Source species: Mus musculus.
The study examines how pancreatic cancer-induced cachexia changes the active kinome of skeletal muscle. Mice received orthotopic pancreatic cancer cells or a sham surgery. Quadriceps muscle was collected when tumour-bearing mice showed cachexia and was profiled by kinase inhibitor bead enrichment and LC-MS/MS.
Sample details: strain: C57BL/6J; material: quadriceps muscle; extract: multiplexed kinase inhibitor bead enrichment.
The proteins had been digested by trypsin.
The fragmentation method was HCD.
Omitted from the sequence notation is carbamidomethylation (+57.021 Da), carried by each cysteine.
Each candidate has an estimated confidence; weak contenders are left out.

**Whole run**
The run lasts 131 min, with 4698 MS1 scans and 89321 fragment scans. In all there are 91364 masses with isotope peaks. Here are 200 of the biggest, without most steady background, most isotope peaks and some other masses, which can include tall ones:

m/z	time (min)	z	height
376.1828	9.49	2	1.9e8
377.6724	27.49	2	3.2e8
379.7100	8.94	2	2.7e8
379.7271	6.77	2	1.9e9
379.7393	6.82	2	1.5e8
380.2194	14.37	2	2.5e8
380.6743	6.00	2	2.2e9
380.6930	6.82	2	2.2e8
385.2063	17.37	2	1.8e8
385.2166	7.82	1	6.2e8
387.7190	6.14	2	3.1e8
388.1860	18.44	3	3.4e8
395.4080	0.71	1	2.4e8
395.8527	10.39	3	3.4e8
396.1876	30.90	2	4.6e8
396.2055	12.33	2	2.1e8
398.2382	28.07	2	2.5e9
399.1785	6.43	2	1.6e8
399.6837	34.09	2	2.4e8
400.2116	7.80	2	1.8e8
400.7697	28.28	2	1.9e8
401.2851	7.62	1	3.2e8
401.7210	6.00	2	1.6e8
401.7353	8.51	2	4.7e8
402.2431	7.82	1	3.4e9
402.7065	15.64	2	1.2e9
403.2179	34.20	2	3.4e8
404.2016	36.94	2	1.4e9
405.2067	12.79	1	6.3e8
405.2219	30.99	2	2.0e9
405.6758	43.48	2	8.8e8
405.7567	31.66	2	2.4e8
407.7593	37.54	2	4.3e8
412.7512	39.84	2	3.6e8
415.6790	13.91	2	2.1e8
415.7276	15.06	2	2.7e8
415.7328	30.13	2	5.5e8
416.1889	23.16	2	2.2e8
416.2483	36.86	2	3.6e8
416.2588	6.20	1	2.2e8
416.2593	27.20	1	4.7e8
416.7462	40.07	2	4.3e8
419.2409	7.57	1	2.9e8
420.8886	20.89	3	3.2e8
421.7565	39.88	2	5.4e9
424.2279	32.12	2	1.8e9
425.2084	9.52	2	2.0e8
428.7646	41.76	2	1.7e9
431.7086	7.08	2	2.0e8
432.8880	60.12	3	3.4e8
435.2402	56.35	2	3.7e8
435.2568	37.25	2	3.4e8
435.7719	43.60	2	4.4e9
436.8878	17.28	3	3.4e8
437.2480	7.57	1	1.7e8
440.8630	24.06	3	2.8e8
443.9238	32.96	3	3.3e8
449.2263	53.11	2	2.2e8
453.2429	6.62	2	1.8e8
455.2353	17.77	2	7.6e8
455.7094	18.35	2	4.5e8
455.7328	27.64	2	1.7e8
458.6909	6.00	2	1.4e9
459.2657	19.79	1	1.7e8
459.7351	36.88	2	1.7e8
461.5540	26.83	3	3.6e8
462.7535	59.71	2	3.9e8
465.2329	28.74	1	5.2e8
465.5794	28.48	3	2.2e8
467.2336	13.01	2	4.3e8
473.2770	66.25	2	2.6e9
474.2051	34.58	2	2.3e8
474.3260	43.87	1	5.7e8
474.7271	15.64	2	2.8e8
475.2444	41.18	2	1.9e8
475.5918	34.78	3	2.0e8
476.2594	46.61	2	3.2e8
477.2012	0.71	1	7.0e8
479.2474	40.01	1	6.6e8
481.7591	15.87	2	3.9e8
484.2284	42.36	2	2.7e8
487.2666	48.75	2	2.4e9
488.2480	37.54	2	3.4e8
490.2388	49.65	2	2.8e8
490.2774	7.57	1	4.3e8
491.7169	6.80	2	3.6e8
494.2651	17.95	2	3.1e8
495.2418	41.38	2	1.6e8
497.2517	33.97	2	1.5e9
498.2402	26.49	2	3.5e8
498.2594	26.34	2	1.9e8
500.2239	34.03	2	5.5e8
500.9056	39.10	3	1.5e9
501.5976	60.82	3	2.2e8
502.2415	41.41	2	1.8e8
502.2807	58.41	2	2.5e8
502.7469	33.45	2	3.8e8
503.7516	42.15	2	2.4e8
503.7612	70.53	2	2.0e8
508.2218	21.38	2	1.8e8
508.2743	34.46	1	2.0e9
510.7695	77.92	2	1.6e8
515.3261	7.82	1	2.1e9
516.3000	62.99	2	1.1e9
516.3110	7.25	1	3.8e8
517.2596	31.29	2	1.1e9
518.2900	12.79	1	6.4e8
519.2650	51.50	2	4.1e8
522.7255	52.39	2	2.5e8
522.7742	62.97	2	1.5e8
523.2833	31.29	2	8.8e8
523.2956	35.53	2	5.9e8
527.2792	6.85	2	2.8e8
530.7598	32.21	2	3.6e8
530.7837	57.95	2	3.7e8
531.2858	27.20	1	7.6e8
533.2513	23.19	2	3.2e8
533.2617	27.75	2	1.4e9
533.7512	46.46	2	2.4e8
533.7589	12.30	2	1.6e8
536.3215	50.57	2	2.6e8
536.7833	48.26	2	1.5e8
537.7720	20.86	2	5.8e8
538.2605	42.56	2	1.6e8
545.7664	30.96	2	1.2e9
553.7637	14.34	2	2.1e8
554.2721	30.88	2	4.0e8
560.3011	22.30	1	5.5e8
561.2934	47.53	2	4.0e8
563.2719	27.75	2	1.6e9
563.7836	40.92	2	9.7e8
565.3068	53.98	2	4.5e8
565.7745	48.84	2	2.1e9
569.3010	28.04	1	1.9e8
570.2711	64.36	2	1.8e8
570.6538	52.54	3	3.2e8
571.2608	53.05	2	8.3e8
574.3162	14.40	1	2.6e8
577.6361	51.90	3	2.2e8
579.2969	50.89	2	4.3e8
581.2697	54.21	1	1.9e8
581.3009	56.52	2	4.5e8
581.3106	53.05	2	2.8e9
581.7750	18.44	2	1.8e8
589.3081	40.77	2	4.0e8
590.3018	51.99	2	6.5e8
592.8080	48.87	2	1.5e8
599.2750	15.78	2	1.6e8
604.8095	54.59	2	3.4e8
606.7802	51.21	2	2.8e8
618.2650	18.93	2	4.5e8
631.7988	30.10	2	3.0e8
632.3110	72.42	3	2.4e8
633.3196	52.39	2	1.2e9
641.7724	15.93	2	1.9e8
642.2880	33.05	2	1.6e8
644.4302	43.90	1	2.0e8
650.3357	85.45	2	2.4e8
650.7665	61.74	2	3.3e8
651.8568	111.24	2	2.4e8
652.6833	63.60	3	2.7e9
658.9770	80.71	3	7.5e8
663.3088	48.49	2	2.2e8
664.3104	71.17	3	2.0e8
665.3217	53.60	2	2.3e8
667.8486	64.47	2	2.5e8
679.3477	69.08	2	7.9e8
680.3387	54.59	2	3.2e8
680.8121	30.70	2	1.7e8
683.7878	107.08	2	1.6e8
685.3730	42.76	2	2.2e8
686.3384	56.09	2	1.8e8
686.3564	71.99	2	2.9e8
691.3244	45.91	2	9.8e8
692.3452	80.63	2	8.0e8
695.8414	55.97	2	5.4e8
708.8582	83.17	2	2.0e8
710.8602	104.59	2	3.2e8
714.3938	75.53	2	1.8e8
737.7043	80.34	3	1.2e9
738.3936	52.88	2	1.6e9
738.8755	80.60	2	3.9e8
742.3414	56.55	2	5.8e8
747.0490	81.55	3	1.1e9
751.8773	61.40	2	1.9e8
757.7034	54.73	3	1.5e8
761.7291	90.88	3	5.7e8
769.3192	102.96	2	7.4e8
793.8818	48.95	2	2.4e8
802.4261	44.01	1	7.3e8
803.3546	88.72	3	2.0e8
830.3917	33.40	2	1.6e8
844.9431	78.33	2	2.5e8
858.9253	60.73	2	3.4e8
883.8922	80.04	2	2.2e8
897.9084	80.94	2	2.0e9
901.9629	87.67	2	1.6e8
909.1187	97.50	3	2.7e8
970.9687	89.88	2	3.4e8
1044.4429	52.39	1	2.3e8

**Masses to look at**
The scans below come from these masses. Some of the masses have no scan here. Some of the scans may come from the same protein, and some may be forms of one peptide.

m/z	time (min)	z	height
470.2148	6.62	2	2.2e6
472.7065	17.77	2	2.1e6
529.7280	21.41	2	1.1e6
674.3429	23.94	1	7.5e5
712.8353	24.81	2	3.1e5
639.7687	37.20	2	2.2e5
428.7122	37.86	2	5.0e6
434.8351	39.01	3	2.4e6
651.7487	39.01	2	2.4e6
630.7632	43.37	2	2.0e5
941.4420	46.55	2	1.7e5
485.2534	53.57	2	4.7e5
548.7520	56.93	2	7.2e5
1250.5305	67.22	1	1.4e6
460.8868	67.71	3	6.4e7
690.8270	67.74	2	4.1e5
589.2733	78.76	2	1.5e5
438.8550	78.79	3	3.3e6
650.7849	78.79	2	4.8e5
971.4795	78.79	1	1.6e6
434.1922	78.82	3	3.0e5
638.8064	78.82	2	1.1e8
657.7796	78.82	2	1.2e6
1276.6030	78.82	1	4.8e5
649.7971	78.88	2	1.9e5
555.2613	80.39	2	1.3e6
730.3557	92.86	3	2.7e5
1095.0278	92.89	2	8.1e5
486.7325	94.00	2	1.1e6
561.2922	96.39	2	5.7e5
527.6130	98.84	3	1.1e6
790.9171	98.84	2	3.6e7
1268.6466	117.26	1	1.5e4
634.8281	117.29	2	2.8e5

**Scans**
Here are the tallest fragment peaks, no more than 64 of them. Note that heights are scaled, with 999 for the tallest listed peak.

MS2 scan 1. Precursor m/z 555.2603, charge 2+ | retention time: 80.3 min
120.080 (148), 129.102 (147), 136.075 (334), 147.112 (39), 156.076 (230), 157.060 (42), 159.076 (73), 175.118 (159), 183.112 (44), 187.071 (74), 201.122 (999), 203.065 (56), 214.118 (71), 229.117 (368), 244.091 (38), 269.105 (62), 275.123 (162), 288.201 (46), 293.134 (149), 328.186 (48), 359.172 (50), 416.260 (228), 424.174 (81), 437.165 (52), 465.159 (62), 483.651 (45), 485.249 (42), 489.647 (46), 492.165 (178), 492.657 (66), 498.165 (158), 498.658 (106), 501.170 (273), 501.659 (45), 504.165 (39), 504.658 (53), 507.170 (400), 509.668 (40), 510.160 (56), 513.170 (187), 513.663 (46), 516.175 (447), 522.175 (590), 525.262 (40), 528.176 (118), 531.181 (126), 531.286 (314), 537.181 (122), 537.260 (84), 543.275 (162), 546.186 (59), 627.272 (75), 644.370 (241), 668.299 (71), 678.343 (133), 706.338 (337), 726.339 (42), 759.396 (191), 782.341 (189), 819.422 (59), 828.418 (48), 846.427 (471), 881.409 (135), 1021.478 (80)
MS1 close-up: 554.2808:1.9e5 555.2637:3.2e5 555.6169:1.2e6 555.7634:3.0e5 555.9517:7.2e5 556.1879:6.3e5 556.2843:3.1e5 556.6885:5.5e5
Explained peaks: 201.122: a2, 229.117: b2, 156.076: y1, 782.341: y6, 275.123: y2-H2O, 293.134: y2, 881.409: y7, 537.260: y4, 424.174: y3, 668.299: y5, 359.172: internal-NML, 328.186: b3
Peptide call: DIVNMLMHH
Confidence: firm
Close rivals: n/a

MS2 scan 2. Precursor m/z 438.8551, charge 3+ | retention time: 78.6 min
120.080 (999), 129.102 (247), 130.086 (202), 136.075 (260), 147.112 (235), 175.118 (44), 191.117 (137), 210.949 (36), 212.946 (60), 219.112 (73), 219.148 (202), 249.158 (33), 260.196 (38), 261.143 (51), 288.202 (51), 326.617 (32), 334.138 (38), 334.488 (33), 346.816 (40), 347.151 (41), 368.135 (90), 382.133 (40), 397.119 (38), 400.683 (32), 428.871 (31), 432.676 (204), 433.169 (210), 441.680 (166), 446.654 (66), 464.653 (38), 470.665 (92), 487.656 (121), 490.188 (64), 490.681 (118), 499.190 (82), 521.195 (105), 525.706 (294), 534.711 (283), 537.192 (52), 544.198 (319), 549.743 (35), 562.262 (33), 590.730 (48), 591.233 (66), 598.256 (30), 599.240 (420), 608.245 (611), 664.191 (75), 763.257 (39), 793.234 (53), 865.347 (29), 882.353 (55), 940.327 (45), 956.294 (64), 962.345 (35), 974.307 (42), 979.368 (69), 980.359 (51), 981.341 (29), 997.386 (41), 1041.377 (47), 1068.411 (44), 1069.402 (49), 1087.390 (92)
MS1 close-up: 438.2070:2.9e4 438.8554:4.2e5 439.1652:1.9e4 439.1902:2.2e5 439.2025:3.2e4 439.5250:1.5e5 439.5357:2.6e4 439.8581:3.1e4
Explained peaks: 120.080: Imm-F, 608.245: y9(2+), 599.240: y9-H2O(2+), 525.706: y8-H2O(2+), 534.711: y8(2+), 136.075: Imm-Y, 129.102: y1-H2O, 147.112: y1, 433.169: y6-NH3(2+), 432.676: y6-H2O(2+), 130.086: y1-NH3, 219.148: a2, 441.680: y6(2+), 191.117: internal-FA-CO, 490.681: y7-NH3(2+), 499.190: y7(2+), 219.112: internal-FA, 979.368: y7-H2O, 490.188: y7-H2O(2+), 882.353: y6, 980.359: y7-NH3, 1068.411: y8, 997.386: y7, 763.257: b6, 260.196: y2, 334.138: internal-FAD
Peptide call: VFADYEEYIK + a calcium ion in place of two protons (+37.947 Da) (site open)
Confidence: good
Close rivals: n/a

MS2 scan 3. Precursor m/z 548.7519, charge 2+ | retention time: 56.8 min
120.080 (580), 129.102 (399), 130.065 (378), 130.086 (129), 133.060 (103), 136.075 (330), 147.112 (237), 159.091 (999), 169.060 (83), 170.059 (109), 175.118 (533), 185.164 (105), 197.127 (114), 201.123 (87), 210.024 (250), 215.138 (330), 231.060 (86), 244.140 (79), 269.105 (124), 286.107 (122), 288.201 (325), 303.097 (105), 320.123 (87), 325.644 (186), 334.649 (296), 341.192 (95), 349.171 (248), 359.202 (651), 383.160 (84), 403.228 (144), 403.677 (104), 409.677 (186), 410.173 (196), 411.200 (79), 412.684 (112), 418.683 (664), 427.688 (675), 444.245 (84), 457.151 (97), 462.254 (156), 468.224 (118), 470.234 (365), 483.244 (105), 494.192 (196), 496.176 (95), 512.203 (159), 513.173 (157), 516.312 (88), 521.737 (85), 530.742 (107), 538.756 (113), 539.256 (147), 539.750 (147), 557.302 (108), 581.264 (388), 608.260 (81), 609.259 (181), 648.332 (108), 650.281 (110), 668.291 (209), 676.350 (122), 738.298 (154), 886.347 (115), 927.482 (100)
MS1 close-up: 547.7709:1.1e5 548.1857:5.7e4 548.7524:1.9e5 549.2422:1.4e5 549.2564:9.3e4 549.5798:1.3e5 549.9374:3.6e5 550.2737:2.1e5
Explained peaks: 159.091: Imm-W, 427.688: y7(2+), 418.683: y7-H2O(2+), 359.202: y3, 175.118: y1, 215.138: a2, 334.649: y6(2+), 668.291: y6, 494.192: y4-H2O, 325.644: y6-H2O(2+), 512.203: y4, 738.298: b6, 539.750: prec-H2O(2+), 468.224: b4-H2O, 650.281: y6-H2O, 496.176: internal-WGVE(+23.96), 341.192: y3-H2O, 244.140: y2-H2O, 411.200: b3-H2O
Peptide call: EIWGVEPSR with an aluminium ion in place of three protons (+23.958 Da); the site is not settled
Confidence: good
Close rivals: n/a

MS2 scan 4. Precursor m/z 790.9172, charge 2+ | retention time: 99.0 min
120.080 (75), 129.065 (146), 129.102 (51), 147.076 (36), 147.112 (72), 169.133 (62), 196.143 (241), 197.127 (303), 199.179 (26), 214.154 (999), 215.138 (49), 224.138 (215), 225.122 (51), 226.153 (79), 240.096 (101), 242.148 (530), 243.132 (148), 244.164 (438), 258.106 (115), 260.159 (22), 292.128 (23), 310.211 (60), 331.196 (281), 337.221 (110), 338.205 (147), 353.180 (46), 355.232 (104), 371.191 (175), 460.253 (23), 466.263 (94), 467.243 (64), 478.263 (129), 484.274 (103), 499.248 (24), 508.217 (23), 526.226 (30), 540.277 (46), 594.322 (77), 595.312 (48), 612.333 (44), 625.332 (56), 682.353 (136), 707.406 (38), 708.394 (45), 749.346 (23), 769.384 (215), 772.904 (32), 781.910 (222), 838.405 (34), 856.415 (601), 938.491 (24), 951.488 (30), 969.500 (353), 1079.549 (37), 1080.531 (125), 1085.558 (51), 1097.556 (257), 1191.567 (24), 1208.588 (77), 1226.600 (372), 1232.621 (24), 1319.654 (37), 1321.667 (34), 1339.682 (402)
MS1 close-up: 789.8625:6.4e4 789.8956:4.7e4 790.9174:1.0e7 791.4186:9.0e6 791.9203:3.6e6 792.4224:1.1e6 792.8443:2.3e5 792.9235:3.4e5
Explained peaks: 214.154: a2, 856.415: y8, 242.148: b2, 244.164: y2, 1339.682: y12, 1226.600: y11, 969.500: y9, 331.196: y3, 1097.556: y10, 781.910: prec-H2O(2+), 224.138: b2-H2O, 769.384: y7, 371.191: internal-IEQ, 243.132: internal-IE, 338.205: b3-NH3, 682.353: y6, 478.263: y4, 1080.531: y10-NH3, 258.106: internal-EQ, 337.221: b3-H2O, 355.232: b3, 484.274: b4, 240.096: internal-EQ-H2O, 466.263: b4-H2O, 226.153: y2-H2O, 1208.588: y11-H2O, 594.322: b5-H2O, 120.080: Imm-F, 147.112: y1, 467.243: b4-NH3, 625.332: y5, 129.102: y1-H2O, 1085.558: b10-H2O, 225.122: b2-NH3, 215.138: internal-IE-CO, 353.180: internal-IEQ-H2O, 540.277: y10-H2O(2+), 708.394: b6-NH3, 612.333: b5, 707.406: b6-H2O, 1319.654: b12-H2O, 1079.549: y10-H2O, 838.405: y8-H2O, 1321.667: y12-H2O, 951.488: y9-H2O, 1232.621: b11-H2O, 938.491: b9-H2O, 460.253: y4-H2O, 292.128: internal-SGF
Peptide call: QIIEQLSSGFFSPK
Confidence: firm
Close rivals: n/a

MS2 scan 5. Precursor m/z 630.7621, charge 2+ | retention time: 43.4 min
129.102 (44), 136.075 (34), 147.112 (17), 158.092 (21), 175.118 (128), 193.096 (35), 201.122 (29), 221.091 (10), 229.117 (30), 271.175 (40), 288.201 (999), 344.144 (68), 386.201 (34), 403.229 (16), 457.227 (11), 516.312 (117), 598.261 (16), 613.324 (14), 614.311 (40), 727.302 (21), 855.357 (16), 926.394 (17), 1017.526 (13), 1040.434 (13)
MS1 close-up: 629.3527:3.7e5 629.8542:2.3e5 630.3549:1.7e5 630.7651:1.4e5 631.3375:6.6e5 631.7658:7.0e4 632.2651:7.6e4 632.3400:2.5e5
Explained peaks: 175.118: y1, 193.096: a2, 136.075: Imm-Y, 727.302: y5, 158.092: y1-NH3, 926.394: y7, 855.357: y6, 598.261: y4, 1040.434: y8, 221.091: b2
Peptide call: GYNAQEYYD(-18.01)R
Confidence: good
Close rivals: n/a

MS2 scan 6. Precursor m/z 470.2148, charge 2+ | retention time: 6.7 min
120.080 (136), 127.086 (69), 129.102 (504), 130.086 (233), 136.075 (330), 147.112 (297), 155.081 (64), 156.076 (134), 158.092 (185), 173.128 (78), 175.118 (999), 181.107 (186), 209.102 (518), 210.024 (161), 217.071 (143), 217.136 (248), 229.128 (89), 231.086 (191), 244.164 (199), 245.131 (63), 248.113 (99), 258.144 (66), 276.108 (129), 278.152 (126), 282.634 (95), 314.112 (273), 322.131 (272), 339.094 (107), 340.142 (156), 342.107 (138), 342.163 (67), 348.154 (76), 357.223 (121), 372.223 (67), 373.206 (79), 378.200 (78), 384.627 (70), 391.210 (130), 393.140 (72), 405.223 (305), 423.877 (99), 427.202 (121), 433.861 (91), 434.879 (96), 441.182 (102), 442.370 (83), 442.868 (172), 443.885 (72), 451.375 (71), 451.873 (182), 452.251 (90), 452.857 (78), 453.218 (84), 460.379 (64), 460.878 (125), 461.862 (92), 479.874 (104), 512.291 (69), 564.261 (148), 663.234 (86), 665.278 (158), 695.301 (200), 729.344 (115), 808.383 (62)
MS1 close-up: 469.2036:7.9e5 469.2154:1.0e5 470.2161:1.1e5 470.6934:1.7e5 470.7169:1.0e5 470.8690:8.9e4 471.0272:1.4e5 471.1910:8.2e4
Explained peaks: 175.118: y1, 217.136: a2, 695.301: y5, 158.092: y1-NH3, 564.261: y4, 427.202: y3, 248.113: b4-H2O(2+), 282.634: y4(2+), 348.154: y5(2+), 245.131: b2, 808.383: y6
Peptide call: MLMHHDR
Confidence: firm
Close rivals: n/a

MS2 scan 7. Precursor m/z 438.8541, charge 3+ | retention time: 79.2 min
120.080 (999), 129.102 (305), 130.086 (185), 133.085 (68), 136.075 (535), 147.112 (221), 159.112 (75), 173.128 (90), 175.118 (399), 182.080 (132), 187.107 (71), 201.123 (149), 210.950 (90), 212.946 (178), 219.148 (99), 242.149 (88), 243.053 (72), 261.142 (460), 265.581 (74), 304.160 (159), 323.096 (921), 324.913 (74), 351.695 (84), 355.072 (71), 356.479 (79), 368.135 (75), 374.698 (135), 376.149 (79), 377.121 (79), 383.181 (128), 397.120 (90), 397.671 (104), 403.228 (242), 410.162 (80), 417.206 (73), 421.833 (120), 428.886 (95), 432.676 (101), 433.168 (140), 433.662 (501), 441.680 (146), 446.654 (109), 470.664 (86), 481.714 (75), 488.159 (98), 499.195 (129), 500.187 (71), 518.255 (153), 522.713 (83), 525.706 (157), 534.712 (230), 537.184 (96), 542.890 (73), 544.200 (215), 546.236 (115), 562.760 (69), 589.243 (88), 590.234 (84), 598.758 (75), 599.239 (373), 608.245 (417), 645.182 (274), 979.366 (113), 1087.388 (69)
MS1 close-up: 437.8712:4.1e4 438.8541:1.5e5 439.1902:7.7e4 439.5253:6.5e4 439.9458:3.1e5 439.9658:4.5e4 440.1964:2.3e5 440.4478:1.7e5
Same precursor as scan 2. A modification may sit on another residue here, which would move the fragments between the two sites. Recurring here: scan 2's y1, y6(2+), y7(2+), y8(2+) and y9(2+).
Explained peaks: 120.080: Imm-F, 136.075: Imm-Y, 608.245: y9(2+), 599.239: y9-H2O(2+), 129.102: y1-H2O, 534.712: y8(2+), 147.112: y1, 130.086: y1-NH3, 525.706: y8-H2O(2+), 441.680: y6(2+), 433.168: y6-NH3(2+), 499.195: y7(2+), 979.366: y7-H2O, 432.676: y6-H2O(2+), 219.148: a2
Peptide call: VFADYEEYIK plus a potassium ion in place of a proton (+37.956 Da), site not determined
Confidence: good
Close rivals: n/a

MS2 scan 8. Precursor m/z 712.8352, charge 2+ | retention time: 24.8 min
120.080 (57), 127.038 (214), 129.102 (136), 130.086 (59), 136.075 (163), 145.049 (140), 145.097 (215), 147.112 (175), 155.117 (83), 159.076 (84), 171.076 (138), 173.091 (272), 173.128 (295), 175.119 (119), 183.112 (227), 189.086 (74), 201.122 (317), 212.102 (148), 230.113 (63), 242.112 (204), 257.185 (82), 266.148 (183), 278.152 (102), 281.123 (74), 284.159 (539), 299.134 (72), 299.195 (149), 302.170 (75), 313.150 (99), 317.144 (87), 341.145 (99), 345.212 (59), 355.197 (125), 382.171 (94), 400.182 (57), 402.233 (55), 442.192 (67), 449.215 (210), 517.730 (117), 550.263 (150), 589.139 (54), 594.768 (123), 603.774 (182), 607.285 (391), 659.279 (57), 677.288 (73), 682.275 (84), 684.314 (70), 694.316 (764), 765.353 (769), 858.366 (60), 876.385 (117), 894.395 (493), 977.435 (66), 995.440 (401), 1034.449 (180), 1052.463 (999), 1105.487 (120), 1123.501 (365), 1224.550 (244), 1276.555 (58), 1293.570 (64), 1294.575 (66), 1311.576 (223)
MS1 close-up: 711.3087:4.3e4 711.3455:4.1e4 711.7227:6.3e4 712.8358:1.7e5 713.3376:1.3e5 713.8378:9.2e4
Explained peaks: 1052.463: y11, 765.353: y8, 694.316: y7, 284.159: b3-H2O, 894.395: y9, 995.440: y10, 607.285: y6, 1123.501: y12, 201.122: b2, 173.128: a2, 173.091: internal-TA, 1224.550: y13, 183.112: b2-H2O, 1311.576: y14, 145.097: internal-TA-CO, 449.215: y4, 603.774: y13-H2O(2+), 1034.449: y11-H2O, 147.112: y1, 550.263: y5, 212.102: internal-TAG-H2O, 171.076: internal-ST-H2O, 129.102: y1-H2O, 355.197: b4-H2O, 1105.487: y12-H2O, 517.730: y11-H2O(2+), 876.385: y9-H2O, 278.152: y2, 317.144: internal-STAG, 159.076: internal-GT, 302.170: b3, 189.086: internal-ST, 677.288: y7-NH3, 977.435: y10-H2O, 1294.575: y14-H2O 13C, 1293.570: y14-H2O, 230.113: internal-TAG, 130.086: y1-NH3
Peptide call: ISTAGTEASGTGNMK
Confidence: firm
Close rivals: n/a

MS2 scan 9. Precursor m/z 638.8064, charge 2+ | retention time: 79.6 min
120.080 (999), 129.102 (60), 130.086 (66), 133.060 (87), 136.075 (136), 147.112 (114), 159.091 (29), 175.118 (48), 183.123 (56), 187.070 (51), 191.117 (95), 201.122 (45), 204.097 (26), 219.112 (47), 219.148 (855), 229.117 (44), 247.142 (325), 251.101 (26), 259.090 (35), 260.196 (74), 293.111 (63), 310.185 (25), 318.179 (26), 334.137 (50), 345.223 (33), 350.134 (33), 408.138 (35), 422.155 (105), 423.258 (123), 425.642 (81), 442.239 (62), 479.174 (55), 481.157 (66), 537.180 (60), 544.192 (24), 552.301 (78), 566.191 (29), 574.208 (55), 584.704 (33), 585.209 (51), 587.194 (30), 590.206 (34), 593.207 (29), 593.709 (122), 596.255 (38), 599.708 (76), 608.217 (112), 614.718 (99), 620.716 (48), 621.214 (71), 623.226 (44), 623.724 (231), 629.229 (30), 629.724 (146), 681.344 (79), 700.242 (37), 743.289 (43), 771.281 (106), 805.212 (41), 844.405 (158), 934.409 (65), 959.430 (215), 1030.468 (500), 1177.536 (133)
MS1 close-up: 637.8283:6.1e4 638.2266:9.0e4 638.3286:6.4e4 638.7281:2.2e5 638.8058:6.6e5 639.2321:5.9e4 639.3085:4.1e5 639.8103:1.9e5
Relative to scan 2, this peptide measures about 37.95 Da lighter. Shared peaks include scan 2's y1 and y2. Shifted by that mass: that scan's y6 to 844.405, y7 to 959.430, y8 to 1030.468.
Explained peaks: 120.080: Imm-F, 219.148: a2, 1030.468: y8, 247.142: b2, 959.430: y7, 844.405: y6, 136.075: Imm-Y, 1177.536: y9, 423.258: y3, 147.112: y1, 422.155: internal-YEE, 191.117: internal-FA-CO, 681.344: y5, 552.301: y4, 260.196: y2, 130.086: y1-NH3, 293.111: internal-YE, 537.180: internal-DYEE, 129.102: y1-H2O, 479.174: internal-ADYE, 187.070: internal-AD, 334.137: internal-FAD, 219.112: internal-FA, 259.090: internal-EE, 408.138: internal-DYE, 350.134: internal-ADY, 318.179: b3
Peptide call: VFADYEEYIK
Confidence: firm
Close rivals: n/a

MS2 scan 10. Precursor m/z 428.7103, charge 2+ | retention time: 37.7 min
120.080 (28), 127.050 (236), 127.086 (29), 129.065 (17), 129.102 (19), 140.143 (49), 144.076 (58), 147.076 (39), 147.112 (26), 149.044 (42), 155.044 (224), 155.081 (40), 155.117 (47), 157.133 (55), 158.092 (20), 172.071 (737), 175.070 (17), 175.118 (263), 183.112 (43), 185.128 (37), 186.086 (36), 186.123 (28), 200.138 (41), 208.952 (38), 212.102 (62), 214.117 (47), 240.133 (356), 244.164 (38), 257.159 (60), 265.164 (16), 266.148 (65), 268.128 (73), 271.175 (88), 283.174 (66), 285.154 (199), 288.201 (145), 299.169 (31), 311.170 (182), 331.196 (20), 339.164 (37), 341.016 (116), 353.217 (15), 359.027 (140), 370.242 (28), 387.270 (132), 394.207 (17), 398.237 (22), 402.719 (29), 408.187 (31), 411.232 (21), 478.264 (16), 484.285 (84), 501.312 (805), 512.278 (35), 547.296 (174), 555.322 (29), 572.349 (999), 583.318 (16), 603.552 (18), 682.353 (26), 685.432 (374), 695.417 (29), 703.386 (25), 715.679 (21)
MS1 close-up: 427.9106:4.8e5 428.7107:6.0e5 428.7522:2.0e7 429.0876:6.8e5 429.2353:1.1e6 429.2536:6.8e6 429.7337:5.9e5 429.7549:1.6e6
Relative to scan 4, this peptide measures about 724.41 Da lighter. Shared peaks include scan 4's y1, y2, y3, y4 and y6.
Explained peaks: 147.076: a2, 244.164: y2, 120.080: Imm-F, 682.353: y6, 147.112: y1, 331.196: y3, 129.102: y1-H2O, 175.070: b2, 478.264: y4
Peptide call: SSGFFSPK
Confidence: tentative
Close rivals: n/a

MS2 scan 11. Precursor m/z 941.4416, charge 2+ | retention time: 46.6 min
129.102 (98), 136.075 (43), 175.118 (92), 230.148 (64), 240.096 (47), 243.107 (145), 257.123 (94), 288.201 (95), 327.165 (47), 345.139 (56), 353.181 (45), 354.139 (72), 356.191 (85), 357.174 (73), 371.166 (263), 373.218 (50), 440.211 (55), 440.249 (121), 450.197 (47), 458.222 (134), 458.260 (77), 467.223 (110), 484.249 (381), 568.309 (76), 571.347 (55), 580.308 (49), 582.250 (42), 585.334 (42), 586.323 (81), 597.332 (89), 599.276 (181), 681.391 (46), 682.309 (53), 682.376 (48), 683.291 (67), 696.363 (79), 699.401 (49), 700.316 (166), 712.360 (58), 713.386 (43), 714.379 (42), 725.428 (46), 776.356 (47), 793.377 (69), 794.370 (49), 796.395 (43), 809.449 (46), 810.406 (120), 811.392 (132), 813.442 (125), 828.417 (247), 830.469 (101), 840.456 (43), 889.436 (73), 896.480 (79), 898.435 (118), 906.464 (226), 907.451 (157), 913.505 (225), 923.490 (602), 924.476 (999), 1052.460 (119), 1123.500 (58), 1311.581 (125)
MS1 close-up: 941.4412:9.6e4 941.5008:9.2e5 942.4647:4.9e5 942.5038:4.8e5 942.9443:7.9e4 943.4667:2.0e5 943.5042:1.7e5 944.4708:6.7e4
Compared with scan 8, this peptide measures about 457.21 Da heavier. Recurring here: that scan's y11, y12 and y14.
Explained peaks: 458.222: b4, 1311.581: y14, 1052.460: y11, 129.102: y1-H2O, 1123.500: y12, 440.211: b4-H2O
Peptide call: LSEQISTAGTEASGTGNMK
Confidence: tentative
Close rivals: n/a

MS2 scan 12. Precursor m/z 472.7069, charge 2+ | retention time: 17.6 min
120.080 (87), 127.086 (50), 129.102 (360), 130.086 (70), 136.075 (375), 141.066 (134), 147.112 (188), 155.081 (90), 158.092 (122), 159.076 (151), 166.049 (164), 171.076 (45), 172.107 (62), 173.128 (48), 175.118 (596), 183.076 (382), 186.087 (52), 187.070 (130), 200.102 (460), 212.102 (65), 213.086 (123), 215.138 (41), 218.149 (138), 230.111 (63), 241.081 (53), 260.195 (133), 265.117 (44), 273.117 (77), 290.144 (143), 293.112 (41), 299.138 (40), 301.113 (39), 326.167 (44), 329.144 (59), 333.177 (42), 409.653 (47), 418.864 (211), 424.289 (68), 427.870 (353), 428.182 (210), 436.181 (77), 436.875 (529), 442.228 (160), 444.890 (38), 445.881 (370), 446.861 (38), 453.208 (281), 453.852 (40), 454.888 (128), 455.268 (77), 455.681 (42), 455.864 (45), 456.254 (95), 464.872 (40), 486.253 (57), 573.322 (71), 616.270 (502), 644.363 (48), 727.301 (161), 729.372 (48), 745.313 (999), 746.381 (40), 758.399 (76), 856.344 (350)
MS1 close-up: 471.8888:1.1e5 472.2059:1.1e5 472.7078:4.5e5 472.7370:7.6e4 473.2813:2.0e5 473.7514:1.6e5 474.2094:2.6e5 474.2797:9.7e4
Explained peaks: 745.313: y5, 175.118: y1, 616.270: y4, 200.102: b2, 183.076: b2-NH3, 136.075: Imm-Y, 856.344: y6-NH3, 453.208: y3, 428.182: y6-H2O(2+), 727.301: y5-H2O, 290.144: y2, 158.092: y1-NH3, 436.181: y3-NH3, 273.117: y2-NH3, 172.107: a2, 329.144: b3, 265.117: internal-EY-CO, 293.112: internal-EY
Peptide call: AQEYYDR
Confidence: firm
Close rivals: n/a

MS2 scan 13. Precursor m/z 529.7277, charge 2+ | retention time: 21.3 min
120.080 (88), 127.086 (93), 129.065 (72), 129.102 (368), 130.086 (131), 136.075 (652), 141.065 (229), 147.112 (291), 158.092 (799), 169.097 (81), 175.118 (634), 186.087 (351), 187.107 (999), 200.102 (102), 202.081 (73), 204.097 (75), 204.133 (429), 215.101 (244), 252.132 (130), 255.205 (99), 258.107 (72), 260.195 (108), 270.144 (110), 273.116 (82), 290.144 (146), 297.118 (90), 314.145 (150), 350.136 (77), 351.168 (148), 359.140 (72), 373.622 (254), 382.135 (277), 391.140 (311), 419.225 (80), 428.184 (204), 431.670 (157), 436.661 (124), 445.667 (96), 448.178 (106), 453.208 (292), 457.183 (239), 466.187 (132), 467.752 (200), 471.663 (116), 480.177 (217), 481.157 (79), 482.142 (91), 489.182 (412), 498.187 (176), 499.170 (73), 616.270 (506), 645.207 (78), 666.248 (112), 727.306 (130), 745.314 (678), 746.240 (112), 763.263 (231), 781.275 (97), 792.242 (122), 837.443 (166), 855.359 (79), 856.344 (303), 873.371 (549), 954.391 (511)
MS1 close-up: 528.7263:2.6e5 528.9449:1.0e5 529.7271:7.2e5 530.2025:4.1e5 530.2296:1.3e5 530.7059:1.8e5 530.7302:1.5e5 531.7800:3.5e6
Compared with scan 12, this peptide measures about 114.04 Da heavier. The peaks in common include scan 12's y1, y2, y3, y4 and y5. Moved by the same mass: scan 12's b2 to 314.145 (b3 here).
Explained peaks: 158.092: a2, 745.314: y5, 136.075: Imm-Y, 175.118: y1, 873.371: y6, 616.270: y4, 186.087: b2, 856.344: y6-NH3, 453.208: y3, 428.184: y6-H2O(2+), 314.145: b3, 290.144: y2, 727.306: y5-H2O, 297.118: b3-NH3, 273.116: y2-NH3, 855.359: y6-H2O
Peptide call: NAQEYYDR
Confidence: firm
Close rivals: n/a

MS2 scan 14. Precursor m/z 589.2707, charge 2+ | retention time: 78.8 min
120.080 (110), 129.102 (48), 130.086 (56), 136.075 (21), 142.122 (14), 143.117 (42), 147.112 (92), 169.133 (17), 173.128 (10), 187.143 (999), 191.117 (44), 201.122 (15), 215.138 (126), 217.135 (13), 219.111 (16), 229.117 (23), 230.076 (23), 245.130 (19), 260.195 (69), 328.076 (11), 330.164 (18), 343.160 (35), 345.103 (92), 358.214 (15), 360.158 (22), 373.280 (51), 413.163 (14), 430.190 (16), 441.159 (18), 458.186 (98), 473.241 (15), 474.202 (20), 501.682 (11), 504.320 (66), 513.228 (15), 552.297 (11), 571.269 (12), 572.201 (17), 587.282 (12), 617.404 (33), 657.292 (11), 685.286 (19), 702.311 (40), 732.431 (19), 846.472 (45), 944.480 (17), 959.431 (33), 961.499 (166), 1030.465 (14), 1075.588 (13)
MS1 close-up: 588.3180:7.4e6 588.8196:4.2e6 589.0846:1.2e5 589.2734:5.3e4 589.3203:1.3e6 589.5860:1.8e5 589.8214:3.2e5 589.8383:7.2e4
Relative to scan 9, the neutral mass is about 99.07 Da lighter. Shared peaks include that scan's y1, y2, y4, y7 and y8. Moved by the same mass: that scan's b3 to 219.111 (b2 here).
Explained peaks: 120.080: Imm-F, 147.112: y1, 260.195: y2, 130.086: y1-NH3, 129.102: y1-H2O, 191.117: a2, 959.431: y7, 136.075: Imm-Y, 219.111: b2, 1030.465: y8, 552.297: y4
Peptide call: FADYEEYIK
Confidence: good
Close rivals: n/a

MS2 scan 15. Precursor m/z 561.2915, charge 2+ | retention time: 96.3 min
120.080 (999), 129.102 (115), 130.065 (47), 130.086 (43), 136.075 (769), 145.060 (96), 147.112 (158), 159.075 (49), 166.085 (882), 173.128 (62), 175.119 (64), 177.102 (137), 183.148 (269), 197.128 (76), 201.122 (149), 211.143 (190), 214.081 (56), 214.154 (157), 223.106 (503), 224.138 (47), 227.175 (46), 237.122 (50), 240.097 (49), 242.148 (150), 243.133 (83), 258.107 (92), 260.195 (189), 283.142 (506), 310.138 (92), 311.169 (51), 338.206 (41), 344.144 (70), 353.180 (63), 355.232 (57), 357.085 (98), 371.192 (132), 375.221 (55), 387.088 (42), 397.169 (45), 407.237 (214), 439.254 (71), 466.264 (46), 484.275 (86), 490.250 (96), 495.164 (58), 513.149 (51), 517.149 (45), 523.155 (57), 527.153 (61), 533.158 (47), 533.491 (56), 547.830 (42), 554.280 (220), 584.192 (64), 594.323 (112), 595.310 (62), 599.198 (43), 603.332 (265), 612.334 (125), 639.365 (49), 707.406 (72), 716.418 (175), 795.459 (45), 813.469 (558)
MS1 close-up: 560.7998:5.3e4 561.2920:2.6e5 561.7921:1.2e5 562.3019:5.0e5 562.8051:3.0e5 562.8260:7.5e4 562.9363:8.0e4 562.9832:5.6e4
Relative to scan 4, the neutral mass is about 459.25 Da lighter. Shared peaks include scan 4's b2, b3, b4 and b5. Shifted by that mass: that scan's y5 to 166.085 (y1 here), y6 to 223.106 (y2 here), y7 to 310.138 (y3 here), y8 to 397.169 (y4 here).
Explained peaks: 120.080: Imm-F, 166.085: y1, 223.106: y2, 214.154: a2, 242.148: b2, 371.192: internal-IEQ, 612.334: b5, 594.323: b5-H2O, 310.138: y3, 484.275: b4, 707.406: b6-H2O, 353.180: internal-IEQ-H2O, 595.310: b5-NH3, 355.232: b3, 224.138: b2-H2O, 466.264: b4-H2O, 397.169: y4, 338.206: b3-NH3
Peptide call: QIIEQLSSGF
Confidence: firm
Close rivals: n/a

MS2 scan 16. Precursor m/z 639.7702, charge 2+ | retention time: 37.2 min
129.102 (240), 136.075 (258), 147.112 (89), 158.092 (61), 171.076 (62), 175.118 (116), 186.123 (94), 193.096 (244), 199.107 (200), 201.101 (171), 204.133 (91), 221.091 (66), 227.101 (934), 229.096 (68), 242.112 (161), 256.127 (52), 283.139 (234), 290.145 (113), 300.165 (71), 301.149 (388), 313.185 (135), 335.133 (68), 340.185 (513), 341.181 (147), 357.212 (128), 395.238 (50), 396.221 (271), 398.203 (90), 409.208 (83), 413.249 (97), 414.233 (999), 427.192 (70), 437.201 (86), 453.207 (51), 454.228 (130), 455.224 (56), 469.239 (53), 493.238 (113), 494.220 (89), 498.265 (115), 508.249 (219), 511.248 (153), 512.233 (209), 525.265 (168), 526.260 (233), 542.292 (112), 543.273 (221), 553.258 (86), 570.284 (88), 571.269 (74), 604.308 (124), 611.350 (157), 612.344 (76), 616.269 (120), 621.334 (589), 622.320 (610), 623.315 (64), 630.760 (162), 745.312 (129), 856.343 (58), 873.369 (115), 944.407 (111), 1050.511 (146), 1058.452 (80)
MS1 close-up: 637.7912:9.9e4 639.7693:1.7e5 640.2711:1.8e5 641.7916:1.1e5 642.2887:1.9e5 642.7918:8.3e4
Compared with scan 5, the neutral mass is about 18.02 Da heavier. The peaks in common include scan 5's b2 and y1. Shifted by that mass: scan 5's y4 to 616.269, y5 to 745.312, y6 to 873.369, y7 to 944.407, y8 to 1058.452.
Explained peaks: 136.075: Imm-Y, 193.096: a2, 630.760: prec-H2O(2+), 745.312: y5, 616.269: y4, 175.118: y1, 873.369: y6, 290.145: y2, 944.407: y7, 1058.452: y8, 335.133: b3, 221.091: b2, 158.092: y1-NH3, 856.343: y6-NH3, 453.207: y3
Peptide call: GYNAQEYYDR
Confidence: firm
Close rivals: n/a

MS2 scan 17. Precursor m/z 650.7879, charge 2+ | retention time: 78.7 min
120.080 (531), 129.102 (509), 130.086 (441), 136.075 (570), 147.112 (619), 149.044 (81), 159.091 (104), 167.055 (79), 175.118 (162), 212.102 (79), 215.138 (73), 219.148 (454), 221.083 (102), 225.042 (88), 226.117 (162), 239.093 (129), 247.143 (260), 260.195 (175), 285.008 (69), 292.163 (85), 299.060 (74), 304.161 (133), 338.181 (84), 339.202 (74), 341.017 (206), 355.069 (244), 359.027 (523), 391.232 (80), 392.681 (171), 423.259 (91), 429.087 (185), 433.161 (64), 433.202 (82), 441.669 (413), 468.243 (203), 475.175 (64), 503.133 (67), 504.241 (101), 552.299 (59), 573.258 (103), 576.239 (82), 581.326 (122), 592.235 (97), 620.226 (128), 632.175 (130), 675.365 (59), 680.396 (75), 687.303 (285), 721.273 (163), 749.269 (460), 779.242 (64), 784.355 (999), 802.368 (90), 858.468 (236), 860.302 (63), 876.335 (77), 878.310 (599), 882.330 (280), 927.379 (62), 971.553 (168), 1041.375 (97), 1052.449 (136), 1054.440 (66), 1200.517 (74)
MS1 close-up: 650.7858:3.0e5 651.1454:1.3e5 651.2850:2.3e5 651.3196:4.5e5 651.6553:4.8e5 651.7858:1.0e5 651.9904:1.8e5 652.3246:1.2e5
Compared with scan 9, the neutral mass is about 23.96 Da heavier. The peaks in common include that scan's b2, y1, y2, y3 and y4. Shifted by that mass: that scan's y8 to 1054.440.
Explained peaks: 147.112: y1, 878.310: b7, 136.075: Imm-Y, 120.080: Imm-F, 129.102: y1-H2O, 749.269: b6, 219.148: a2, 130.086: y1-NH3, 247.143: b2, 260.195: y2, 721.273: a6, 1041.375: b8, 423.259: y3, 433.202: b4, 503.133: internal-ADYE(+23.96), 1054.440: y8, 860.302: b7-H2O, 552.299: y4
Peptide call: VFADYEEYIK with an aluminium ion in place of three protons (+23.958 Da) (unlocalised)
Confidence: good
Close rivals: n/a

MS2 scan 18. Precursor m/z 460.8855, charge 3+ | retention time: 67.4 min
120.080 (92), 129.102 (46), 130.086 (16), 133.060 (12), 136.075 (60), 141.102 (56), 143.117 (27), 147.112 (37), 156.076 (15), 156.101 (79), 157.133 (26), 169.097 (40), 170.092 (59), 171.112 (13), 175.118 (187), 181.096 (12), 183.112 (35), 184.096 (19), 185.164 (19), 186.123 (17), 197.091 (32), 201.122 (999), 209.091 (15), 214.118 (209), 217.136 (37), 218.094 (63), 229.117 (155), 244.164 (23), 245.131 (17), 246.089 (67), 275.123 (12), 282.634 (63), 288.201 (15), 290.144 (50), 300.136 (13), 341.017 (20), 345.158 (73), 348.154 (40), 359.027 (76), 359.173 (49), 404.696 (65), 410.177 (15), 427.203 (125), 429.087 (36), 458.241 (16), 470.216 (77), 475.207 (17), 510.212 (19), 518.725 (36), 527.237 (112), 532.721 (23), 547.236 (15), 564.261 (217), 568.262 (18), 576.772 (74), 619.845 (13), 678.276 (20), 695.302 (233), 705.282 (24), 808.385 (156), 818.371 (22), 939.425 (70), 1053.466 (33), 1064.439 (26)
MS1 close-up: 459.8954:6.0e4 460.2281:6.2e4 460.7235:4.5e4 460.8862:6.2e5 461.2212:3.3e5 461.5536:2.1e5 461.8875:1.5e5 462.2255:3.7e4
Relative to scan 1, the neutral mass is about 271.13 Da heavier. Shared peaks include that scan's b2. Moved by the same mass: scan 1's y1 to 427.203 (y3 here), y2 to 564.261 (y4 here), y3 to 695.302 (y5 here), y4 to 808.385 (y6 here), y5 to 939.425 (y7 here).
Explained peaks: 201.122: a2, 695.302: y5, 564.261: y4, 214.118: internal-VN, 175.118: y1, 808.385: y6, 229.117: b2, 427.203: y3, 527.237: y8(2+), 470.216: y7(2+), 576.772: y9(2+), 345.158: internal-VNM, 939.425: y7, 246.089: internal-NM, 404.696: y6(2+), 282.634: y4(2+), 218.094: internal-NM-CO, 290.144: y2, 359.173: internal-NML, 348.154: y5(2+), 217.136: internal-ML-CO, 518.725: y8-NH3(2+), 1053.466: y8, 678.276: y5-NH3, 568.262: y9-NH3(2+), 186.123: internal-VN-CO, 245.131: internal-ML, 458.241: internal-IVNM, 410.177: y3-NH3, 547.236: y4-NH3, 275.123: internal-HH
Peptide call: DIVNMLMHHDR
Confidence: firm
Close rivals: n/a

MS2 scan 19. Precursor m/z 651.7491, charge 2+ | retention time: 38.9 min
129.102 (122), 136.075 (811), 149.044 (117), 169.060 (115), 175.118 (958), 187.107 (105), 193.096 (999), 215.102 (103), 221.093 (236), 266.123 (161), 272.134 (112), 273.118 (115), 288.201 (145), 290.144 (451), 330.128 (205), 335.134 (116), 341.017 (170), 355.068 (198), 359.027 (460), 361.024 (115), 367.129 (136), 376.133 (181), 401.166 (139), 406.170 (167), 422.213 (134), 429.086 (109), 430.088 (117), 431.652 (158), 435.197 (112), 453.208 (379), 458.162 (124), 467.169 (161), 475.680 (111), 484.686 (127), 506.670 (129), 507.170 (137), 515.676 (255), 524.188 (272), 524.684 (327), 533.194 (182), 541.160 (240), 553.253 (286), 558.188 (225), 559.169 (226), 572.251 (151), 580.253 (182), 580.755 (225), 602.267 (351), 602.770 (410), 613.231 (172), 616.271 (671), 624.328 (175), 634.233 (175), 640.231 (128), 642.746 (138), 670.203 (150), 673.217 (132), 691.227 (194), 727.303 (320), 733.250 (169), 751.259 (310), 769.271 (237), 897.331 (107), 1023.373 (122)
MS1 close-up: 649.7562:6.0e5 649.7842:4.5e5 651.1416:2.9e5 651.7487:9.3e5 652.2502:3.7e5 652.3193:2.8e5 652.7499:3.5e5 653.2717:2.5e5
Against scan 16, the neutral mass is about 23.96 Da heavier. Shared peaks include that scan's b2, b3, y1, y2, y3 and y4. Moved by the same mass: that scan's y5 to 769.271, y6 to 897.331.
Explained peaks: 193.096: a2, 175.118: y1, 136.075: Imm-Y, 616.271: y4, 290.144: y2, 453.208: y3, 751.259: y5-H2O, 769.271: y5, 221.093: b2, 533.194: y8-NH3(2+), 376.133: y5-H2O(2+), 406.170: b4, 670.203: b6-NH3, 642.746: prec-H2O(2+), 484.686: y7(2+), 335.134: b3, 273.118: y2-NH3, 272.134: y2-H2O, 435.197: y3-H2O, 475.680: y7-H2O(2+), 897.331: y6
Peptide call: GYNAQEYYDR and an aluminium ion in place of three protons (+23.958 Da), position not fixed by the fragments
Confidence: good
Close rivals: n/a

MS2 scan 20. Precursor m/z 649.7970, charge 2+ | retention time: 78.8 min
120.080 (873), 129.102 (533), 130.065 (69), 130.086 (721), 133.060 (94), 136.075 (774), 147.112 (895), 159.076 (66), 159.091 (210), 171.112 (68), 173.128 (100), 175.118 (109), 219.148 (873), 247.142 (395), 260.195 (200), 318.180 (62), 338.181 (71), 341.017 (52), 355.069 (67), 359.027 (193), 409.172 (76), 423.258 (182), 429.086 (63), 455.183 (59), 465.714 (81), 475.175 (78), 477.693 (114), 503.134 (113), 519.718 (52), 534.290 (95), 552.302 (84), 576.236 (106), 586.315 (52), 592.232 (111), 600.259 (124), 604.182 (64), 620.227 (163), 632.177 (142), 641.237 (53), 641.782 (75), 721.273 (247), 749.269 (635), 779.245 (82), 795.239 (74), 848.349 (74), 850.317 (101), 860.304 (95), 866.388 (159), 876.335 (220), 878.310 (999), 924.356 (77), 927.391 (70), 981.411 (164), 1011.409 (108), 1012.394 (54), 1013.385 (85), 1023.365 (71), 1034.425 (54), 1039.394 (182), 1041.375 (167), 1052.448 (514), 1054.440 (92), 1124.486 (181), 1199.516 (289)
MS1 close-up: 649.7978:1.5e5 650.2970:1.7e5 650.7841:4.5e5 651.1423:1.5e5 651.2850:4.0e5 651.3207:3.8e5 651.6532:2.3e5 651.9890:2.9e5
Compared with scan 9, the neutral mass is about 21.98 Da heavier. Recurring here: that scan's b2, b3, y1, y2, y3 and y4. Shifted by that mass: that scan's y6 to 866.388, y7 to 981.411, y8 to 1052.448, y9 to 1199.516.
Explained peaks: 147.112: y1, 120.080: Imm-F, 219.148: a2, 136.075: Imm-Y, 130.086: y1-NH3, 129.102: y1-H2O, 1052.448: y8, 247.142: b2, 1199.516: y9, 876.335: b7, 260.195: y2, 423.258: y3, 1039.394: b8, 981.411: y7, 866.388: y6, 600.259: y9(2+), 534.290: y4-H2O, 552.302: y4, 318.180: b3
Peptide call: VFADYEEYIK + a sodium ion in place of a proton (+21.982 Da) (site open)
Confidence: good
Close rivals: n/a

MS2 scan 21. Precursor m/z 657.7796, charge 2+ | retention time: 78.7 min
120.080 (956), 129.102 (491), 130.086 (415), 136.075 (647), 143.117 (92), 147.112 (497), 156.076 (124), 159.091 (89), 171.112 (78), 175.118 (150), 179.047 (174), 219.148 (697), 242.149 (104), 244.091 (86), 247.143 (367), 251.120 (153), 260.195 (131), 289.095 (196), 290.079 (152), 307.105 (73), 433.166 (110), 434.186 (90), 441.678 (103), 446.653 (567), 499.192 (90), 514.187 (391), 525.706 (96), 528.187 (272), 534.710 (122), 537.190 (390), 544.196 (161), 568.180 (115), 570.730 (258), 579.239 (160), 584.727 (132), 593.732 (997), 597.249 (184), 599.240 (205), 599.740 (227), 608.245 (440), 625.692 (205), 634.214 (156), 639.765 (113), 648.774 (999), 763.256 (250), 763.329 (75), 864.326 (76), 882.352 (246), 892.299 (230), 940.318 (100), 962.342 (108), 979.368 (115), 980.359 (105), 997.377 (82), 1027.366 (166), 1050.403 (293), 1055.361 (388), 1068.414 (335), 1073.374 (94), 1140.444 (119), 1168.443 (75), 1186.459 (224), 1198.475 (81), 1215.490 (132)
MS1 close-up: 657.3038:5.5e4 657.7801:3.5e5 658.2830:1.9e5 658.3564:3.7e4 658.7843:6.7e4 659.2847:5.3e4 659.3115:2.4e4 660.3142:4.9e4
Explained peaks: none made
Peptide call: no peptide assigned

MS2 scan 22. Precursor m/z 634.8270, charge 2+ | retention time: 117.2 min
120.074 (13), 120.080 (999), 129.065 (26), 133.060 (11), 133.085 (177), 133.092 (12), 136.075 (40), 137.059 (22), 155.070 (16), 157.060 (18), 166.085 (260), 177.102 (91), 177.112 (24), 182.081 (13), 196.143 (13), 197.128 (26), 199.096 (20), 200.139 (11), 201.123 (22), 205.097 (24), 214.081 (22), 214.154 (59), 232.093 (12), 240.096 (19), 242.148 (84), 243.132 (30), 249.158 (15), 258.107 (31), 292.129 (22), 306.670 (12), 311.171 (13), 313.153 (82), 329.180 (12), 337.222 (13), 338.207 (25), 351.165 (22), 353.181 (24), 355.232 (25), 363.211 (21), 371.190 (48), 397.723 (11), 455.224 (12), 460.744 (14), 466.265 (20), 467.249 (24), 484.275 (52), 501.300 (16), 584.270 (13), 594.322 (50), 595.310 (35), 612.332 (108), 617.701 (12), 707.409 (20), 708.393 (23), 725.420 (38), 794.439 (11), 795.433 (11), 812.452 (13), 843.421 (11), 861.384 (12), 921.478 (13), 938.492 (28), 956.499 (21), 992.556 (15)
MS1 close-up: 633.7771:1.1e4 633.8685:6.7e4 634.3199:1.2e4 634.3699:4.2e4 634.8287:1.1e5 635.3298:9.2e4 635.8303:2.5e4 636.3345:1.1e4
Against scan 15, this peptide measures about 147.07 Da heavier. Shared peaks include that scan's b2, b3, b4, b5 and y1.
Explained peaks: 120.080: Imm-F, 166.085: y1, 612.332: b5, 177.102: internal-GF-CO, 242.148: b2, 313.153: y2, 214.154: a2, 484.275: b4, 594.322: b5-H2O, 371.190: internal-IEQ, 725.420: b6, 595.310: b5-NH3, 258.107: internal-EQ, 243.132: internal-IE, 938.492: b9-H2O, 338.207: b3-NH3, 355.232: b3, 467.249: b4-NH3, 353.181: internal-IEQ-H2O, 205.097: internal-GF, 708.393: b6-NH3, 214.081: internal-SSG-H2O, 201.123: internal-LS, 292.129: internal-SGF, 956.499: b9, 707.409: b6-H2O, 466.265: b4-H2O, 240.096: internal-EQ-H2O, 311.171: internal-QLS-H2O, 337.222: b3-H2O, 812.452: b7, 329.180: internal-QLS, 232.093: internal-SSG, 794.439: b7-H2O
Peptide call: QIIEQLSSGFF
Confidence: firm
Close rivals: n/a

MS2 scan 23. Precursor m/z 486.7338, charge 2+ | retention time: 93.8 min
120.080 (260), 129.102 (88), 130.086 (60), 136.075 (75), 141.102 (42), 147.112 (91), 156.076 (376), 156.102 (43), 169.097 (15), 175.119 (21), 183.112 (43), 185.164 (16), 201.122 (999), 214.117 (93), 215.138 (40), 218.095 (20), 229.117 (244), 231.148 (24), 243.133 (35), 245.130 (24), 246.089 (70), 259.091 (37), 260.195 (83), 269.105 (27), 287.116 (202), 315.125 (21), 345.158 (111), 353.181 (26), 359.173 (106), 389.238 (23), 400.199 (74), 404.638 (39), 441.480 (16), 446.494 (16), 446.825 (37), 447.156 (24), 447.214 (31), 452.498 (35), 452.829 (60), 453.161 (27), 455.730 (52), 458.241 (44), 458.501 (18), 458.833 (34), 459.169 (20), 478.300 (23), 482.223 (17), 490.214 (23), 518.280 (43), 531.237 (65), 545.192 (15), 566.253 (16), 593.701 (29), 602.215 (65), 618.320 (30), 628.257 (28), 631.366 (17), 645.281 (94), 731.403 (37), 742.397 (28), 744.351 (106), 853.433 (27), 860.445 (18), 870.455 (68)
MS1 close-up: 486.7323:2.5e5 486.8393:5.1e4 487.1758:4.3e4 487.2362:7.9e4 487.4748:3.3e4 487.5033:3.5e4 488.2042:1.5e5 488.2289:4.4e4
Relative to scan 1, this peptide measures about 137.05 Da lighter. Shared peaks include that scan's b2 and y1. Moved by the same mass: scan 1's y3 to 287.116 (y2 here), y4 to 400.199 (y3 here), y5 to 531.237 (y4 here), y6 to 645.281 (y5 here), y7 to 744.351 (y6 here).
Explained peaks: 201.122: a2, 156.076: y1, 229.117: b2, 287.116: y2, 345.158: internal-VNM, 744.351: y6, 359.173: internal-NML, 645.281: y5, 214.117: internal-VN, 400.199: y3, 246.089: internal-NM, 531.237: y4, 458.241: internal-IVNM, 628.257: y5-NH3, 269.105: y2-H2O, 245.130: internal-ML, 490.214: internal-NMLM, 218.095: internal-NM-CO
Peptide call: DIVNMLMH
Confidence: firm
Close rivals: n/a

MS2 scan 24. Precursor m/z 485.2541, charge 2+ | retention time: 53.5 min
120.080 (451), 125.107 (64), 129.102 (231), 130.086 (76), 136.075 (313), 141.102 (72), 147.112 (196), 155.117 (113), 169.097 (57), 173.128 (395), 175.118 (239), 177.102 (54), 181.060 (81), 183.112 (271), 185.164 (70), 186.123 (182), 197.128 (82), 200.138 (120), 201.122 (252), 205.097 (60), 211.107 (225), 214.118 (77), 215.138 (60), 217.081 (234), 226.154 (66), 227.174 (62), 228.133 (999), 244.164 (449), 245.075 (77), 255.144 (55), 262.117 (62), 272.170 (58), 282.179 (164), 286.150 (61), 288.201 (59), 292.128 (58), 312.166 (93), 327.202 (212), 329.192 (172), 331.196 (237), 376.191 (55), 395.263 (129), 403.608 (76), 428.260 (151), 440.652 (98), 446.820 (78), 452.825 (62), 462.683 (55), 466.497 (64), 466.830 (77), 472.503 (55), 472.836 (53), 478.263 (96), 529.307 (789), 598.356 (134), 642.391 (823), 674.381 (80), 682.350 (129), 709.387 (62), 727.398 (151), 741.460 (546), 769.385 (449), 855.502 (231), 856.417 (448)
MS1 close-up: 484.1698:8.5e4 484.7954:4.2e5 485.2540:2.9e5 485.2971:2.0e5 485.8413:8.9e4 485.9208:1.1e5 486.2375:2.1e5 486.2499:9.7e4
Explained peaks: 120.080: Imm-F, 244.164: y2, 769.385: y7, 856.417: y8, 173.128: a2, 183.112: b2-H2O, 201.122: b2, 331.196: y3, 129.102: y1-H2O, 147.112: y1, 682.350: y6, 478.263: y4, 130.086: y1-NH3, 226.154: y2-H2O, 292.128: internal-SGF, 376.191: y7-H2O(2+)
Peptide call: LSSGFFSPK
Confidence: tentative
Close rivals: ISSGFFSPK - tentative
The sequence fits with Ile and with Leu.

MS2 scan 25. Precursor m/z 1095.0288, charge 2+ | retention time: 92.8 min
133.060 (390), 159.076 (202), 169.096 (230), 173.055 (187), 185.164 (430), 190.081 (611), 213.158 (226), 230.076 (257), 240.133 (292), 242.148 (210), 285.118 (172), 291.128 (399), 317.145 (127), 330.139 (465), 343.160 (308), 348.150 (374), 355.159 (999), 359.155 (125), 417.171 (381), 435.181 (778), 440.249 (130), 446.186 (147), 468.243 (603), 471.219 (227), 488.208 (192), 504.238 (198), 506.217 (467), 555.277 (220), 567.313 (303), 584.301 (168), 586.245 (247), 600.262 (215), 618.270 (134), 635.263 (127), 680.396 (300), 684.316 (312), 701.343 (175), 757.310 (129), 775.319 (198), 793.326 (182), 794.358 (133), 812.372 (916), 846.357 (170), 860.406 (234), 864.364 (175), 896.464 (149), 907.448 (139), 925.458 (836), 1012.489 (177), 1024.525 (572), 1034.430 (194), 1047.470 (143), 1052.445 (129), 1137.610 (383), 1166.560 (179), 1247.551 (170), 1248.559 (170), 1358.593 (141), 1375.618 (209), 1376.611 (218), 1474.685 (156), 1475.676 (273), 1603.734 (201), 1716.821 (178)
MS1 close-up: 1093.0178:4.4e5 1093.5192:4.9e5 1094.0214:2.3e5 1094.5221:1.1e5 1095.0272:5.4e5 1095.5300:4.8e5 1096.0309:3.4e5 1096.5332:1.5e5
Explained peaks: 355.159: internal-PAAD, 435.181: y5, 190.081: y2, 468.243: internal-PAADL, 1024.525: b10, 506.217: y6, 330.139: y4-H2O, 185.164: a2, 291.128: y3, 133.060: y1, 1137.610: b11, 417.171: y5-H2O, 348.150: y4, 567.313: b6, 680.396: b7, 240.133: internal-PAA, 169.096: internal-PA, 213.158: b2, 555.277: internal-PAADLS, 242.148: internal-QI, 159.076: internal-GT, 775.319: y9-H2O, 1034.430: y12-H2O, 488.208: y6-H2O, 173.055: y2-NH3, 793.326: y9, 864.364: y10, 846.357: y10-H2O, 896.464: b9, 1052.445: y12, 635.263: y7, 317.145: internal-STAG, 359.155: internal-AGTE
Peptide call: VIPAADLSEQISTAGTEASGTGN
Confidence: firm
Close rivals: n/a

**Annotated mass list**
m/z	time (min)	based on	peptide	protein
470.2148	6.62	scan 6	MLMHHDR	Pygm
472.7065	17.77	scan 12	AQEYYDR	Pygm
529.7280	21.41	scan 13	NAQEYYDR	Pygm
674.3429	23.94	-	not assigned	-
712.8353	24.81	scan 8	ISTAGTEASGTGNMK	Pygm (or a close relative)
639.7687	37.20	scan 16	GYNAQEYYDR	Pygm
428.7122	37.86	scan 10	SSGFFSPK (uncertain)	Pygm (or a close relative), if the peptide is right
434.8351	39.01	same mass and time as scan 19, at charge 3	GYNAQEYYDR and an aluminium ion in place of three protons (+23.958 Da), position not fixed by the fragments	Pygm
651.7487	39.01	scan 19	GYNAQEYYDR, carrying an aluminium ion in place of three protons (+23.958 Da) at an undetermined site	Pygm
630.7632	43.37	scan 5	GYNAQEYYD(-18.01)R	Pygm
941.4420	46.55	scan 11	LSEQISTAGTEASGTGNMK (uncertain)	Pygm (or a close relative), if the peptide is right
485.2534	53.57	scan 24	LSSGFFSPK (I or L uncertain)	Pygm (or a close relative)
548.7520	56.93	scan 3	EIWGVEPSR + an aluminium ion in place of three protons (+23.958 Da) (site open)	Pygm
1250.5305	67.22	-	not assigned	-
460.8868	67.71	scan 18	DIVNMLMHHDR	Pygm
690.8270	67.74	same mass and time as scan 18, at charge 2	DIVNMLMHHDR	Pygm
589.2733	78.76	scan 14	FADYEEYIK	Pygm
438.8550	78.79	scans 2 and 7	VFADYEEYIK, carrying a calcium ion in place of two protons (+37.947 Da) at an undetermined site	Pygm
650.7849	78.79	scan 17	VFADYEEYIK with an aluminium ion in place of three protons (+23.958 Da); the site is not settled	Pygm
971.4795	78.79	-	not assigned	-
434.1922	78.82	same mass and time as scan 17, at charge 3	VFADYEEYIK plus an aluminium ion in place of three protons (+23.958 Da), site not determined	Pygm
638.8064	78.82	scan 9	VFADYEEYIK	Pygm
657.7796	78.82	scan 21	not assigned	-
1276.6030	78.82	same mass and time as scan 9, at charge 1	VFADYEEYIK	Pygm
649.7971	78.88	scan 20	VFADYEEYIK, carrying a sodium ion in place of a proton (+21.982 Da) at an undetermined site	Pygm
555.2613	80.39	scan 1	DIVNMLMHH	Pygm
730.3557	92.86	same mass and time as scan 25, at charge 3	VIPAADLSEQISTAGTEASGTGN	Pygm
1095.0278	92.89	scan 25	VIPAADLSEQISTAGTEASGTGN	Pygm
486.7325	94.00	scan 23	DIVNMLMH	Pygm
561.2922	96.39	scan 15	QIIEQLSSGF	Pygm
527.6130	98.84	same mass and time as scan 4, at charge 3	QIIEQLSSGFFSPK	Pygm
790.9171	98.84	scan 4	QIIEQLSSGFFSPK	Pygm
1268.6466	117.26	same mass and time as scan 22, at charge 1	QIIEQLSSGFF	Pygm
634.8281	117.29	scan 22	QIIEQLSSGFF	Pygm

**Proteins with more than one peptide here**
- Scans 1, 2, 3, 4, 5, 6, 7, 8, 9, 12, 13, 14, 15, 16, 17, 18, 19, 20, 22, 23, 24 and 25: 16 peptides of Glycogen phosphorylase, muscle form (Pygm, Q9WUB3). These scans cover residues 657-681, 726-735, 741-754, 761-771, 774-783 and 824-832 of its 842 residues. 2 of the peptides could also come from a close relative. Scans 10 and 11 may belong here too.